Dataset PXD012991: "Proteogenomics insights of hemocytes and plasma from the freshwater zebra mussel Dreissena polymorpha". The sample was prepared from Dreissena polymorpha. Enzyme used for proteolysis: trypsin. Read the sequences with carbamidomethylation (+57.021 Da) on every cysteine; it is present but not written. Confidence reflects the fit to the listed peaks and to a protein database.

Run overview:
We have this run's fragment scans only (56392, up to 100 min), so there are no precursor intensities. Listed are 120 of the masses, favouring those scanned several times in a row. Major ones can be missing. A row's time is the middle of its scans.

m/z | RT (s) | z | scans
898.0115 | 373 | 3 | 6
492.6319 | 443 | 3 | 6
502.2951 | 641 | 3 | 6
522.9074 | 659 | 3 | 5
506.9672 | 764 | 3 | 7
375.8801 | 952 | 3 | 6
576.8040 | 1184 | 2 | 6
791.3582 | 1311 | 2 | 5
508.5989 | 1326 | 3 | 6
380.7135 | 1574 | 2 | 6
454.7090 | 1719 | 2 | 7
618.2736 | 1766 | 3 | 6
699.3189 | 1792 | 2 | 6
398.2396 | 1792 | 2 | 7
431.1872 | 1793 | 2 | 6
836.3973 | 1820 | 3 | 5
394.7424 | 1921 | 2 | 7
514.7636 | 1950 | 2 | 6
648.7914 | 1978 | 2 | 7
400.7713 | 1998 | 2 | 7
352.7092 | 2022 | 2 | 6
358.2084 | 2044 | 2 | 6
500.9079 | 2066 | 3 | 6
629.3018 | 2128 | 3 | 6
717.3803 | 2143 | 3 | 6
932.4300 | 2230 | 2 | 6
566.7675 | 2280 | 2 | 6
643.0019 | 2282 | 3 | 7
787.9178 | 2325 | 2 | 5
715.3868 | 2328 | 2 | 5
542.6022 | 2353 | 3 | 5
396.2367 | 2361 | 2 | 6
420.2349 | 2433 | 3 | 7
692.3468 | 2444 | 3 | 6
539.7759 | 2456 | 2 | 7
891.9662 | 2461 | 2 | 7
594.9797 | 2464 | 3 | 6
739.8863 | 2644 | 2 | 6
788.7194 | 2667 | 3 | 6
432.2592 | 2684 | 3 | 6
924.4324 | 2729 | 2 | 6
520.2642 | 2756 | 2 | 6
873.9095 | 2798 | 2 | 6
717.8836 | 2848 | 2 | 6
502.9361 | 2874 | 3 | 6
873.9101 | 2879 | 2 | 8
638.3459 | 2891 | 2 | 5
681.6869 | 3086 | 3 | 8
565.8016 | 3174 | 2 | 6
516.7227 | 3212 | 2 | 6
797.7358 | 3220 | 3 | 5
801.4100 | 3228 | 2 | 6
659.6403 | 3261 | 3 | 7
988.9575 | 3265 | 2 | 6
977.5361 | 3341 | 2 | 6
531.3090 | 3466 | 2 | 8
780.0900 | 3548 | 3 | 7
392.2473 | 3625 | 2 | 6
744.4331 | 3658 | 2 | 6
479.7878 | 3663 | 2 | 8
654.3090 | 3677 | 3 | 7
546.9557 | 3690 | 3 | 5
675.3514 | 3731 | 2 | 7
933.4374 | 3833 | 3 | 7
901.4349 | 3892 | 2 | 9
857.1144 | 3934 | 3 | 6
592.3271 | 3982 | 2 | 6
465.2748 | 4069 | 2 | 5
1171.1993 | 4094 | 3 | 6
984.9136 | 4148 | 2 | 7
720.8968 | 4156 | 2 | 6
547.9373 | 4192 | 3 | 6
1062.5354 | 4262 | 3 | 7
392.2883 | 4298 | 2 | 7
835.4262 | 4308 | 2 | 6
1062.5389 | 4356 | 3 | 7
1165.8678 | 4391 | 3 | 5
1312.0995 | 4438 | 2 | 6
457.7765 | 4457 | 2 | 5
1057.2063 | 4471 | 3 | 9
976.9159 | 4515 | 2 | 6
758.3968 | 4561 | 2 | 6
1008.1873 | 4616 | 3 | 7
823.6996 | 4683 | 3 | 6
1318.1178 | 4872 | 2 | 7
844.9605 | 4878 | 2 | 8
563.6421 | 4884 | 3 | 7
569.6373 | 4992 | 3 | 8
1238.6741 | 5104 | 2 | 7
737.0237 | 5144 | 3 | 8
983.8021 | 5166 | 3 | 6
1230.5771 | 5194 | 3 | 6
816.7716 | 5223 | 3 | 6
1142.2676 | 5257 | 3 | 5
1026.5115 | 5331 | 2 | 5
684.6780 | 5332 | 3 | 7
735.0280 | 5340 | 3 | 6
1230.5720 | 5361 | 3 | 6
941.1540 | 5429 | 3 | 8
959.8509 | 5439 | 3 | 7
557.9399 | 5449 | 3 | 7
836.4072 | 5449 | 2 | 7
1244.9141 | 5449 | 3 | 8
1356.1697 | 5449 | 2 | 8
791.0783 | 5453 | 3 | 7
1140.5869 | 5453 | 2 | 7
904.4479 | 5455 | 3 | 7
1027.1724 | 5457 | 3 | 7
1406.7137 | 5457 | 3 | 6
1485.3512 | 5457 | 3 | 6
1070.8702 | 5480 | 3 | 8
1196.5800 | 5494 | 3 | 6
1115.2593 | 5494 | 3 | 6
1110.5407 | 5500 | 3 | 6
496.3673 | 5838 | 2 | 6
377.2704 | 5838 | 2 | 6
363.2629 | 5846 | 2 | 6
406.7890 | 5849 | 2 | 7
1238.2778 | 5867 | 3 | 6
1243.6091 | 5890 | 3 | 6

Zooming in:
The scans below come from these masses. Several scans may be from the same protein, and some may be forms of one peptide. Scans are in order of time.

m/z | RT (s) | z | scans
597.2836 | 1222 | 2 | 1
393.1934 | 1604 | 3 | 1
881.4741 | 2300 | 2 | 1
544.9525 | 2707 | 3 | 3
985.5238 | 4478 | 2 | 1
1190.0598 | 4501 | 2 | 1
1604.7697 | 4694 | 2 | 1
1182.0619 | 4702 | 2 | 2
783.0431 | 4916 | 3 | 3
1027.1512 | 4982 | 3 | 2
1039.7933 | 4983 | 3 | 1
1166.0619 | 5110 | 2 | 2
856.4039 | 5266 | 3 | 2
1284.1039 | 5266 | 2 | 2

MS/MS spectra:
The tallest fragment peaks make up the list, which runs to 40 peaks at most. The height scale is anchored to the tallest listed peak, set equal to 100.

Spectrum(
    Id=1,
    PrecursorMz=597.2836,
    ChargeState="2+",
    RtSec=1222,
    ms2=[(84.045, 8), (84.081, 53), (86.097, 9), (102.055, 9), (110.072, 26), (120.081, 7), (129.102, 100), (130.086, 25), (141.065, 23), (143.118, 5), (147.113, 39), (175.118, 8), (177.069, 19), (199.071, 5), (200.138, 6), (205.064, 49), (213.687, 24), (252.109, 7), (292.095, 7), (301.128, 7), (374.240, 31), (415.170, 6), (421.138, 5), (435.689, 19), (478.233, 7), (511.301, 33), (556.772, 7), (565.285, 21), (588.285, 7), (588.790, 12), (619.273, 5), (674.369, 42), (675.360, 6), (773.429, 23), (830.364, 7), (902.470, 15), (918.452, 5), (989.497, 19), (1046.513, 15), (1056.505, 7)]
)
Peptide call: M(ox)GSEVYHNLK
How sure: 0.99
Source protein: Enolase (DPMN_159151, A0A9D4IQG2)
Annotated peaks: y1-H2O (129.102) | imm(K-NH3) (84.081) | b2 (205.064) | y1 (147.113) | y4 (511.301) | y3 (374.240) | imm(H) (110.072) | y1-NH3 (130.086) | b2-CH4SO (141.065) | y6 (773.429) | p-CH4SO^2 (565.285) | a2 (177.069) | y8 (989.497) | y7 (902.470) | imm(L/I) (86.097) | imm(E) (102.055) | imm(E-H2O) (84.045) | int(YH) (301.128) | b3 (292.095) | int(HN) (252.109) | int(YHN) (415.170) | b6-CH4SO (619.273) | b4 (421.138)

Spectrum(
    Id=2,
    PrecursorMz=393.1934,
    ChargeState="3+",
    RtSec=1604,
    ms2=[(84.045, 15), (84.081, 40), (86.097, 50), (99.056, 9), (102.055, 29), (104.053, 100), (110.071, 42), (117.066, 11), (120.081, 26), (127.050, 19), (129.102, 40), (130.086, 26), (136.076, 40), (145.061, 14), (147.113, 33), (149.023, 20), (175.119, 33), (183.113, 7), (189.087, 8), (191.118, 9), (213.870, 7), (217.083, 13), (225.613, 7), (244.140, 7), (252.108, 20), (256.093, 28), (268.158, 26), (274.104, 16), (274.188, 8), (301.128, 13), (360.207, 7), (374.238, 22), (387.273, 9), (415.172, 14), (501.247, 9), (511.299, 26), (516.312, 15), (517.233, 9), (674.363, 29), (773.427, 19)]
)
Compared with scan 1, the neutral mass is about 15.99 Da lighter. Recurring here: that scan's y1, y3, y4 and y6.
Peptide call: MGSEVYHNLK
How sure: 0.99
Source protein: Enolase (DPMN_159151, A0A9D4IQG2)
Annotated peaks: imm(M) (104.053) | imm(L/I) (86.097) | imm(H) (110.071) | y1-H2O (129.102) | imm(Y) (136.076) | imm(K-NH3) (84.081) | y1 (147.113) | y5 (674.363) | imm(E) (102.055) | int(GSE-H2O) (256.093) | y1-NH3 (130.086) | y4 (511.299) | y3 (374.238) | int(HN) (252.108) | int(GS-H2O) (127.050) | y6 (773.427) | int(GSE) (274.104) | imm(E-H2O) (84.045) | int(YHN) (415.172) | int(GS) (145.061) | int(YH) (301.128) | int(SE) (217.083) | int(GS-CO) (117.066) | int(SE-CO) (189.087)

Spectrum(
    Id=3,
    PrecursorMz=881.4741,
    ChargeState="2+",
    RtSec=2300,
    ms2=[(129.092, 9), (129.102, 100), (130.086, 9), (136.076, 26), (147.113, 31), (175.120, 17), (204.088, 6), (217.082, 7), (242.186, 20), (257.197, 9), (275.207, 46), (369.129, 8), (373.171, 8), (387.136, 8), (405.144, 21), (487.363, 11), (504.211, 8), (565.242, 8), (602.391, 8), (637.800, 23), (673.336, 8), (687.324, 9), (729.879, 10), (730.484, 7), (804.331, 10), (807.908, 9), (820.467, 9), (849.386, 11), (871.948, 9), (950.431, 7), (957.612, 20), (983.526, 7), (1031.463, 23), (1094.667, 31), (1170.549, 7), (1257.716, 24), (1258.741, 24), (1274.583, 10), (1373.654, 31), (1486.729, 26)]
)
Peptide call: MGSEVYHNLKDVIKK at M+1
How sure: 0.99
Source protein: Enolase (DPMN_159151, A0A9D4IQG2)
Annotated peaks: y1-H2O (129.102) | y2 (275.207) | y9 (1094.667) | b12 (1373.654) | y1 (147.113) | b13 (1486.729) | imm(Y) (136.076) | y10 (1257.716) | b11^2 (637.800) | b9 (1031.463) | b4 (405.144) | y8 (957.612) | int(LK) (242.186) | y4 (487.363) | b7 (804.331) | b11 (1274.583) | b14^2 (807.908) | y2-H2O (257.197) | y1-NH3 (130.086) | b12^2 (687.324) | b4-H2O (387.136) | int(GSEV) (373.171) | b5 (504.211) | y5 (602.391) | int(SE) (217.082) | y6 (730.484)

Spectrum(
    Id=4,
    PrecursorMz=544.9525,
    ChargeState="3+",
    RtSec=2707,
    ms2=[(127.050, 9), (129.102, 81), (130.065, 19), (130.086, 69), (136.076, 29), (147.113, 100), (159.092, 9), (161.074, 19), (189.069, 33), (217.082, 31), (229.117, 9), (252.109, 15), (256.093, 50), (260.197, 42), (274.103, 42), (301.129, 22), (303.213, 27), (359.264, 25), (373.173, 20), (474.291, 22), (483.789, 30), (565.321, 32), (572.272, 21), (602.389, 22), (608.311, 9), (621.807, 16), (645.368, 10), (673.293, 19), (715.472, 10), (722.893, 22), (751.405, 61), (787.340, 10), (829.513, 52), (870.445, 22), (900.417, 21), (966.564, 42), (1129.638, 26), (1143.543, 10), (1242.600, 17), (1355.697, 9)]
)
Compared with scan 2, this peptide measures about 455.28 Da heavier. The peaks in common include that scan's y1. Shifted by that mass: that scan's y3 to 829.513 (y7 here), y4 to 966.564 (y8 here), y5 to 1129.638 (y9 here).
Peptide call: MGSEVYHNLKDVIK
How sure: 0.99
Source protein: Enolase (DPMN_159151, A0A9D4IQG2)
Annotated peaks: y1 (147.113) | y1-H2O (129.102) | y1-NH3 (130.086) | y13^2 (751.405) | y7 (829.513) | int(GSE-H2O) (256.093) | y2 (260.197) | int(GSE) (274.103) | y8 (966.564) | b2 (189.069) | y9^2 (565.321) | int(SE) (217.082) | y8^2 (483.789) | imm(Y) (136.076) | y9 (1129.638) | y3 (359.264) | y12^2 (722.893) | int(YH) (301.129) | y5 (602.389) | y4 (474.291) | int(GSEV) (373.173) | a2 (161.074) | int(HN) (252.109) | y6 (715.472) | int(EV) (229.117)

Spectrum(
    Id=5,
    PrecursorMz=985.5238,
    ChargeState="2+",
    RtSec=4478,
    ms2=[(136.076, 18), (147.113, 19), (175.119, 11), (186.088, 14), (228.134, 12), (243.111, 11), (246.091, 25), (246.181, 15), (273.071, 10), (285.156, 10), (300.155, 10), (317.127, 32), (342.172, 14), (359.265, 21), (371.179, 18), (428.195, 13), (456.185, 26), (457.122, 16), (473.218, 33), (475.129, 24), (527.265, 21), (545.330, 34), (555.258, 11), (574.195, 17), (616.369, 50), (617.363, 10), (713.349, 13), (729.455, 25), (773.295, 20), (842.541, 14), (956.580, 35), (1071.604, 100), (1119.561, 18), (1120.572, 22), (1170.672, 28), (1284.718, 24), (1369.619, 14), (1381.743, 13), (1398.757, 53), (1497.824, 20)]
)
Peptide call: GVMNAVNNVN(deam)NIIAGELVK
How sure: 0.90
Lower-ranked matches: GVMNAVNNVNN(deam)IIAGELVK (confidence 0.05)
Source protein: Enolase (DPMN_159151, A0A9D4IQG2)
Annotated peaks (top candidate): y10 (1071.604) | y13 (1398.757) | y6 (616.369) | y9 (956.580) | y5 (545.330) | b5 (473.218) | int(MNA) (317.127) | y11 (1170.672) | int(MN) (246.091) | y7 (729.455) | y12 (1284.718) | y3 (359.265) | y14 (1497.824) | y1 (147.113) | y2 (246.181) | int(NA) (186.088) | y8 (842.541) | y13-NH3 (1381.743) | int(NI) (228.134) | b6-NH3 (555.258) | int(NAV) (285.156) | int(GEL) (300.155)

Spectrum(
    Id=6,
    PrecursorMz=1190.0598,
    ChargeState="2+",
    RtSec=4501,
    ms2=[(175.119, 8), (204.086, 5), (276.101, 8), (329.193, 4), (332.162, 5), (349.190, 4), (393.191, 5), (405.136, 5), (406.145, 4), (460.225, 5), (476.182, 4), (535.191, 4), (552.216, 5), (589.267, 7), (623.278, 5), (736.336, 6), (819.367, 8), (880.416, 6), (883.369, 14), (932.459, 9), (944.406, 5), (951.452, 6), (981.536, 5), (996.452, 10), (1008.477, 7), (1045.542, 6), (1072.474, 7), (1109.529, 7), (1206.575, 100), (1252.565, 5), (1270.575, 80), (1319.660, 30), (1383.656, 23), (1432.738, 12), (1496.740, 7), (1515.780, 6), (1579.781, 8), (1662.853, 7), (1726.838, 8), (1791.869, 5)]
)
Peptide call: LAMQEFM(diox)ILPTGASSFTEAM(ox)R
How sure: 0.25
Lower-ranked matches: LAM(diox)QEFMILPTGASSFTEAM(ox)R (confidence 0.15)
Source protein: Enolase (DPMN_159151, A0A9D4IQG2), if the peptide is right
Annotated peaks (top candidate): b10 (1206.575) | y12 (1270.575) | y13-CH4SO (1319.660) | y13 (1383.656) | b7 (883.369) | y14-CH4SO (1432.738) | b8 (996.452) | y1 (175.119) | y14 (1496.740) | b9 (1109.529) | y10-CH4SO (1008.477) | y10 (1072.474) | y8-CH4SO (880.416) | y9-CH4SO (951.452) | y8 (944.406) | y12-H2O (1252.565) | y5 (623.278) | y3 (393.191) | y3-CH4SO (329.193)

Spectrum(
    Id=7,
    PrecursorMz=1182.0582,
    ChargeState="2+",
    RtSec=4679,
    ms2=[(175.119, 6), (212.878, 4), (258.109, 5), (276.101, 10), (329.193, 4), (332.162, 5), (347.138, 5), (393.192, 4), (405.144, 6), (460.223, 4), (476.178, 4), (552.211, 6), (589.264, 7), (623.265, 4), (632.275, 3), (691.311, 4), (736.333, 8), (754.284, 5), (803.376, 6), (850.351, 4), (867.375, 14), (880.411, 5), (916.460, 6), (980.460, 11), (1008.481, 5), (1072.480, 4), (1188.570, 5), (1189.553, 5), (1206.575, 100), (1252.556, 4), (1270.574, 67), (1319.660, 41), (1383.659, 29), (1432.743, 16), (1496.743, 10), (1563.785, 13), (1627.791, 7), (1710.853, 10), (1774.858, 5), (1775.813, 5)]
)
Peptide call: LAM(ox)QEFMILPTGASSFTEAM(ox)R
How sure: 0.99
Source protein: Enolase (DPMN_159151, A0A9D4IQG2)
Annotated peaks: y12-CH4SO (1206.575) | y12 (1270.574) | y13-CH4SO (1319.660) | y13 (1383.659) | y14-CH4SO (1432.743) | b7 (867.375) | y15-CH4SO (1563.785) | b8 (980.460) | int(M(ox)Q) (276.101) | y14 (1496.743) | y16-CH4SO (1710.853) | b6 (736.333) | b5 (589.264) | y15 (1627.791) | y1 (175.119) | int(M(ox)QE) (405.144) | int(M(ox)QEF) (552.211) | b8-CH4SO (916.460) | b7-CH4SO (803.376) | y16 (1774.858) | b3 (332.162) | y10-CH4SO (1008.481) | y8-CH4SO (880.411) | int(QE) (258.109) | int(AM(ox)Q) (347.138) | int(AM(ox)QE) (476.178) | y3-CH4SO (329.193) | b4 (460.223) | y12-H2O (1252.556) | y10 (1072.480) | y3 (393.192) | b7-NH3 (850.351)

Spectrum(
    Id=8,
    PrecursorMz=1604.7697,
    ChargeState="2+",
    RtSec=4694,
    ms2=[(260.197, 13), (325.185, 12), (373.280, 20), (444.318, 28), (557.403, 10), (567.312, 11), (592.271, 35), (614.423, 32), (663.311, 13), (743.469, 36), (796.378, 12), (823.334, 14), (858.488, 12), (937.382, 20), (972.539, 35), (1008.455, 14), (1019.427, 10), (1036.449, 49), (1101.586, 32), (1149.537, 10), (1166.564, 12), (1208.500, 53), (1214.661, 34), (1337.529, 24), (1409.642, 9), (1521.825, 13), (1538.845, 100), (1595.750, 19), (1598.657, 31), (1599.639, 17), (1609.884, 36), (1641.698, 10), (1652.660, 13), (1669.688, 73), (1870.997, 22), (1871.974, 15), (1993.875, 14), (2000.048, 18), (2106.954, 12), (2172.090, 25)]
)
Peptide call: KYGQDACNVGDEGGFAPNILENDEGLALLK at M+1
How sure: 0.99
Source protein: Enolase (DPMN_159151, A0A9D4IQG2)
Annotated peaks: y14 (1538.845) | b16 (1669.688) | b11 (1208.500) | b9 (1036.449) | y7 (743.469) | y15 (1609.884) | b5 (592.271) | y9 (972.539) | y11 (1214.661) | y10 (1101.586) | y6 (614.423) | b15 (1598.657) | y4 (444.318) | y21 (2172.090) | b12 (1337.529) | y18 (1870.997) | y3 (373.280) | b8 (937.382) | p-NH3^2 (1595.750) | y19 (2000.048) | b19 (1993.875) | b7 (823.334) | a9 (1008.455) | y2 (260.197) | y14-NH3 (1521.825) | b16-NH3 (1652.660) | b6 (663.311) | b20 (2106.954) | y8 (858.488) | int(PNI) (325.185) | int(PNILE) (567.312) | a16 (1641.698) | b9-NH3 (1019.427) | y5 (557.403)

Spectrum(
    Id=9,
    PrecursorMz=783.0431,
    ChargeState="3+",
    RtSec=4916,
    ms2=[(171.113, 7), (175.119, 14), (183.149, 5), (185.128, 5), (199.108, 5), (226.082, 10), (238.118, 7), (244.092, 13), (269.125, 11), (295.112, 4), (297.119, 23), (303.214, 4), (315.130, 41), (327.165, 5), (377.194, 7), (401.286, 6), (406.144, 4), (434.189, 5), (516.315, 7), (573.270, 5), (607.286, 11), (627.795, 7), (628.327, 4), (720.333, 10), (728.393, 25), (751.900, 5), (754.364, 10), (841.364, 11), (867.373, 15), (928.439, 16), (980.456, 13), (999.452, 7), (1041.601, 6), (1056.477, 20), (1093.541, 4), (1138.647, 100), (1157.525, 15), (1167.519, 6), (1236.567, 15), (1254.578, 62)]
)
Relative to scan 7, this peptide measures about 15.99 Da lighter. The peaks in common include scan 7's b7, b8 and y1. Shifted by that mass: scan 7's b5 to 573.270, b6 to 720.333, y3 to 377.194, y10 to 1056.477, y12 to 1254.578.
Peptide call: LAMQEFM(ox)ILPTGASSFTEAMR
How sure: 0.98
Source protein: Enolase (DPMN_159151, A0A9D4IQG2)
Annotated peaks: y12 (1254.578) | y10 (1056.477) | b7 (867.373) | y11 (1157.525) | y12-H2O (1236.567) | y1 (175.119) | b8 (980.456) | y5 (607.286) | b6 (720.333) | y12^2 (627.795) | y9 (999.452) | y3 (377.194) | b2 (185.128) | int(PTGA) (327.165) | b5 (573.270) | b9 (1093.541)
Likely co-fragmented peptide: ENALPLSIPDDLLR, 2+, precursor 783.43. Ions: b2 (244.092) | b3 (315.130) | y3 (401.286) | y4 (516.315) | y6 (728.393) | y10 (1138.647)

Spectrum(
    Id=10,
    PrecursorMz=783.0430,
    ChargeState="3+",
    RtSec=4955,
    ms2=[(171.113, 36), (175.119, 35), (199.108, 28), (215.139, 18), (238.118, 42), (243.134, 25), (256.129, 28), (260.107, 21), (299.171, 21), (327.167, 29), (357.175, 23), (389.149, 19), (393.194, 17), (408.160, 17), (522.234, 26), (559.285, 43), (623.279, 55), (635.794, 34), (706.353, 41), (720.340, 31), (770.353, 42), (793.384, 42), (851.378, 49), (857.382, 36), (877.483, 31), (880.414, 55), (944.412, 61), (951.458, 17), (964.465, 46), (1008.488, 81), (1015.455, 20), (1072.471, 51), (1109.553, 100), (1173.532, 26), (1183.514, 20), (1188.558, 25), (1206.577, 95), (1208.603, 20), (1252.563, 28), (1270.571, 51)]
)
Compared with scan 7, the neutral mass is about 15.99 Da lighter. Recurring here: scan 7's y1, y3, y10 and y12. Moved by the same mass: scan 7's b6 to 720.340, b7 to 851.378, b8 to 964.465.
Peptide call: LAMQEFMILPTGASSFTEAM(ox)R
How sure: 0.99
Source protein: Enolase (DPMN_159151, A0A9D4IQG2)
Annotated peaks: y12-CH4SO (1206.577) | y8 (944.412) | y8-CH4SO (880.414) | y5 (623.279) | y12 (1270.571) | y10 (1072.471) | b7 (851.378) | b8 (964.465) | y5-CH4SO (559.285) | int(PTG-H2O) (238.118) | y6 (770.353) | y7-CH4SO (793.384) | y6-CH4SO (706.353) | y7 (857.382) | int(PT-CO) (171.113) | y1 (175.119) | y12^2 (635.794) | b6 (720.340) | int(PTGA) (327.167) | y12-H2O (1252.563) | int(PT) (199.108) | int(PTG) (256.129) | y11 (1173.532) | y4 (522.234) | int(MQ) (260.107) | y9 (1015.455) | int(MQE) (389.149) | y9-CH4SO (951.458) | y3 (393.194) | int(EFM) (408.160)

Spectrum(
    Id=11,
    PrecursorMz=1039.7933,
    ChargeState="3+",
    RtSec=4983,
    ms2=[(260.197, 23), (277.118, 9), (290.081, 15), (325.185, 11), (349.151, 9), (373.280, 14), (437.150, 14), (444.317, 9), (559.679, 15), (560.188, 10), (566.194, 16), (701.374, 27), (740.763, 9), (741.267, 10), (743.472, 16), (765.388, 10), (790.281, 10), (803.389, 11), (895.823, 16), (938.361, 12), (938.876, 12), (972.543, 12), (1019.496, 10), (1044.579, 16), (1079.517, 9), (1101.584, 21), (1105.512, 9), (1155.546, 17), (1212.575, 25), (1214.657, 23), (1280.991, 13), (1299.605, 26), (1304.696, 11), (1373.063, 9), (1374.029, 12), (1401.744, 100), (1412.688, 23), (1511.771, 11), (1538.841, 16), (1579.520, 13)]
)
Peptide call: YGQDACNVGDEGGFAPNILENDEGLALLK plus a calcium ion in place of two protons (+37.947 Da), site not determined
How sure: 0.40
Source protein: Enolase (DPMN_159151, A0A9D4IQG2), if the peptide is right
Annotated peaks: y2 (260.197) | y11 (1214.657) | y10 (1101.584) | y7 (743.472) | y14 (1538.841) | y3 (373.280) | b15 (1579.520) | y9 (972.543) | int(PNI) (325.185) | y4 (444.317) | b3 (349.151) | y21^2 (1105.512)

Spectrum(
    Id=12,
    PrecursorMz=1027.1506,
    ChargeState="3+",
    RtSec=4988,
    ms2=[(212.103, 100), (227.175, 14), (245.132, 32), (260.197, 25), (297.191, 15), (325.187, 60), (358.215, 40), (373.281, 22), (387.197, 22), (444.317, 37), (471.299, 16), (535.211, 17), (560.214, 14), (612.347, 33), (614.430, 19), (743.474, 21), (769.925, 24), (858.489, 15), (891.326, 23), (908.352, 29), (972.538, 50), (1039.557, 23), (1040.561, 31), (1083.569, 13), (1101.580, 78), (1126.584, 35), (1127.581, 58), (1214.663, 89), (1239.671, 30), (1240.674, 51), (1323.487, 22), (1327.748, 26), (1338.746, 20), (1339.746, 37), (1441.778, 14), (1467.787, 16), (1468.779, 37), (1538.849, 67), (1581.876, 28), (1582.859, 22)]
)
Peptide call: YGQDACNVGDEGGFAPNILENDEGLALLK
How sure: 0.99
Source protein: Enolase (DPMN_159151, A0A9D4IQG2)
Annotated peaks: int(PN) (212.103) | y11 (1214.663) | y10 (1101.580) | y14 (1538.849) | int(PNI) (325.187) | y22-NH3^2 (1127.581) | y9 (972.538) | y4 (444.317) | b8 (908.352) | y12 (1327.748) | y2 (260.197) | y14^2 (769.925) | b8-NH3 (891.326) | b13 (1323.487) | y3 (373.281) | y7 (743.474) | y6 (614.430) | b5 (535.211) | y8 (858.489) | y13 (1441.778) | int(IL) (227.175) | y10-H2O (1083.569)

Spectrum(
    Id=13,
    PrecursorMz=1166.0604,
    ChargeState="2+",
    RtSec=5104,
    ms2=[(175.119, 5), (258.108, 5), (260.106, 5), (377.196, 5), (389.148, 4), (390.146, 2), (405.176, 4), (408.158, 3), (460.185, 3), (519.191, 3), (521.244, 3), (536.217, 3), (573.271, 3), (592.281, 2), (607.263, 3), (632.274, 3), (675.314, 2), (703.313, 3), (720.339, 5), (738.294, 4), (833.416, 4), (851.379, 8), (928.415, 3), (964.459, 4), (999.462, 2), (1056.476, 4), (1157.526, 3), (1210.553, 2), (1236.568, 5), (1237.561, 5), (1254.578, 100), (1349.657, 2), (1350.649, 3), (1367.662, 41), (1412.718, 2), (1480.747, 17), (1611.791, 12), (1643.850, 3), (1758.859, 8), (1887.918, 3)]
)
Compared with scan 10, this peptide measures about 16.00 Da lighter. Shared peaks include that scan's b6, b7, b8 and y1. Moved by the same mass: that scan's y3 to 377.196, y8 to 928.415, y9 to 999.462, y10 to 1056.476, y11 to 1157.526.
Peptide call: LAMQEFMILPTGASSFTEAMR
How sure: 0.99
Source protein: Enolase (DPMN_159151, A0A9D4IQG2)
Annotated peaks: y12 (1254.578) | y13 (1367.662) | y14 (1480.747) | y15 (1611.791) | b7 (851.379) | y16 (1758.859) | int(MQ) (260.106) | b6 (720.339) | y12-NH3 (1237.561) | y1 (175.119) | y12-H2O (1236.568) | y3 (377.196) | int(QE) (258.108) | y10 (1056.476) | int(QEF) (405.176) | int(MQE) (389.148) | b8 (964.459) | y17 (1887.918) | b5 (573.271) | int(MQEF) (536.217) | b6-NH3 (703.313) | y8 (928.415) | y11 (1157.526) | int(EFM) (408.158) | int(AMQE) (460.185) | int(EFMI) (521.244) | y13-NH3 (1350.649) | y13-H2O (1349.657) | int(EFM-H2O) (390.146) | y9 (999.462)

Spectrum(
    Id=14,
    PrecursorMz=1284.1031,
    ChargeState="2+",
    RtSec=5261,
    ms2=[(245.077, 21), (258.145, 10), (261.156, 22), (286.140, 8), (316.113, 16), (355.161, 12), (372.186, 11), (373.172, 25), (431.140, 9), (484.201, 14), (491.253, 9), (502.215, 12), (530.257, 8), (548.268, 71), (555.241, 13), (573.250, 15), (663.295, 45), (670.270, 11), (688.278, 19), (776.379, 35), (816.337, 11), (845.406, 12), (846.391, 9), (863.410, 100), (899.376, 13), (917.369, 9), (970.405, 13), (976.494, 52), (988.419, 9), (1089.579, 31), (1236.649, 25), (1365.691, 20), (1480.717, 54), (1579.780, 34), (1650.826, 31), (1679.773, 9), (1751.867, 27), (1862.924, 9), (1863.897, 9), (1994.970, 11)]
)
Peptide call: SGLDEADQTAVDEFLLSLDGTENK
How sure: 0.99
Source protein: Enolase (DPMN_159151, A0A9D4IQG2)
Annotated peaks: y8 (863.410) | y5 (548.268) | y13 (1480.717) | y9 (976.494) | y6 (663.295) | y7 (776.379) | y14 (1579.780) | y10 (1089.579) | y15 (1650.826) | y16 (1751.867) | y11 (1236.649) | b4 (373.172) | y2 (261.156) | int(DE) (245.077) | y12 (1365.691) | b7 (688.278) | int(DEA) (316.113) | b6 (573.250) | b5-H2O (484.201) | b9-H2O (899.376) | b6-H2O (555.241) | b10-H2O (970.405) | b5 (502.215) | b4-H2O (355.161) | y8-H2O (845.406) | b7-H2O (670.270) | y3-H2O (372.186) | y18 (1994.970) | b8 (816.337) | b3 (258.145) | y8-NH3 (846.391) | int(DEAD) (431.140) | b10 (988.419) | y5-H2O (530.257) | int(GLD) (286.140)

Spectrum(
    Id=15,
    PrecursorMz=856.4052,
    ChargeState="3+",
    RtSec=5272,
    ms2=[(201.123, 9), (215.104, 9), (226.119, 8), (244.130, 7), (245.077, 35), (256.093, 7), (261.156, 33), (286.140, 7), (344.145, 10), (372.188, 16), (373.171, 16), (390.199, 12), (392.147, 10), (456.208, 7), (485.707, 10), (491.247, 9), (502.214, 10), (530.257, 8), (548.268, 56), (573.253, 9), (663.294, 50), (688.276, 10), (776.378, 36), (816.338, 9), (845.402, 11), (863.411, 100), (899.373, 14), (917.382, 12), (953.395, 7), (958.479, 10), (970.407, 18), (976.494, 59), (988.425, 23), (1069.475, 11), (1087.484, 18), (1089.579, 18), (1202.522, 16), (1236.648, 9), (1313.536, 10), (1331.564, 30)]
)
The same neutral mass as scan 14, at another charge and at about the same time. Recurring here: that scan's y2, y5, y6, y7, y8, y9, y10 and y11.
Peptide call: SGLDEADQTAVDEFLLSLDGTENK
How sure: 0.99
Source protein: Enolase (DPMN_159151, A0A9D4IQG2)
Annotated peaks: y8 (863.411) | y9 (976.494) | y5 (548.268) | y6 (663.294) | y7 (776.378) | int(DE) (245.077) | y2 (261.156) | b13 (1331.564) | b10 (988.425) | b10-H2O (970.407) | b11 (1087.484) | y10 (1089.579) | b12 (1202.522) | y3-H2O (372.188) | b4 (373.171) | b9-H2O (899.373) | b9 (917.382) | y3 (390.199) | y8-H2O (845.402) | b11-H2O (1069.475) | y9-H2O (958.479) | b5 (502.214) | b7 (688.276) | int(VDE) (344.145) | int(DEF) (392.147) | int(VD) (215.104) | y4 (491.247) | y11 (1236.648) | b8 (816.338) | b6 (573.253) | int(LS) (201.123) | y5-H2O (530.257) | y2-NH3 (244.130) | int(GLD) (286.140)

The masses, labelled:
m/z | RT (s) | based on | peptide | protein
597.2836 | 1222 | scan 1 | M(ox)GSEVYHNLK | Enolase (A0A9D4IQG2)
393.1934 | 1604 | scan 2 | MGSEVYHNLK | Enolase (A0A9D4IQG2)
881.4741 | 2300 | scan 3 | MGSEVYHNLKDVIKK at M+1 | Enolase (A0A9D4IQG2)
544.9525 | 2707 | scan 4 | MGSEVYHNLKDVIK | Enolase (A0A9D4IQG2)
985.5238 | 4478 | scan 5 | GVMNAVNNVN(deam)NIIAGELVK (site uncertain) | Enolase (A0A9D4IQG2)
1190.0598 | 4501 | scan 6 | LAMQEFM(diox)ILPTGASSFTEAM(ox)R (only a guess) | Enolase (A0A9D4IQG2), if the peptide is right
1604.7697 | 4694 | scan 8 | KYGQDACNVGDEGGFAPNILENDEGLALLK at M+1 | Enolase (A0A9D4IQG2)
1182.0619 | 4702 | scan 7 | LAM(ox)QEFMILPTGASSFTEAM(ox)R | Enolase (A0A9D4IQG2)
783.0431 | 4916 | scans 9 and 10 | LAMQEFMILPTGASSFTEAM(ox)R | Enolase (A0A9D4IQG2)
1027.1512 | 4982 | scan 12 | YGQDACNVGDEGGFAPNILENDEGLALLK | Enolase (A0A9D4IQG2)
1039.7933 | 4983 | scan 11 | YGQDACNVGDEGGFAPNILENDEGLALLK with a calcium ion in place of two protons (+37.947 Da); the site is not settled (only a guess) | Enolase (A0A9D4IQG2), if the peptide is right
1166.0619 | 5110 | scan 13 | LAMQEFMILPTGASSFTEAMR | Enolase (A0A9D4IQG2)
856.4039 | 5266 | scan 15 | SGLDEADQTAVDEFLLSLDGTENK | Enolase (A0A9D4IQG2)
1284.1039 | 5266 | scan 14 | SGLDEADQTAVDEFLLSLDGTENK | Enolase (A0A9D4IQG2)

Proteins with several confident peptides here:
- Scans 1, 2, 3, 4, 5, 7, 8, 9, 10, 12, 13, 14 and 15: 8 peptides of Enolase (DPMN_159151, A0A9D4IQG2). These scans cover residues 61-103 and 163-228 of its 436 residues. Scans 6 and 11 may belong here too.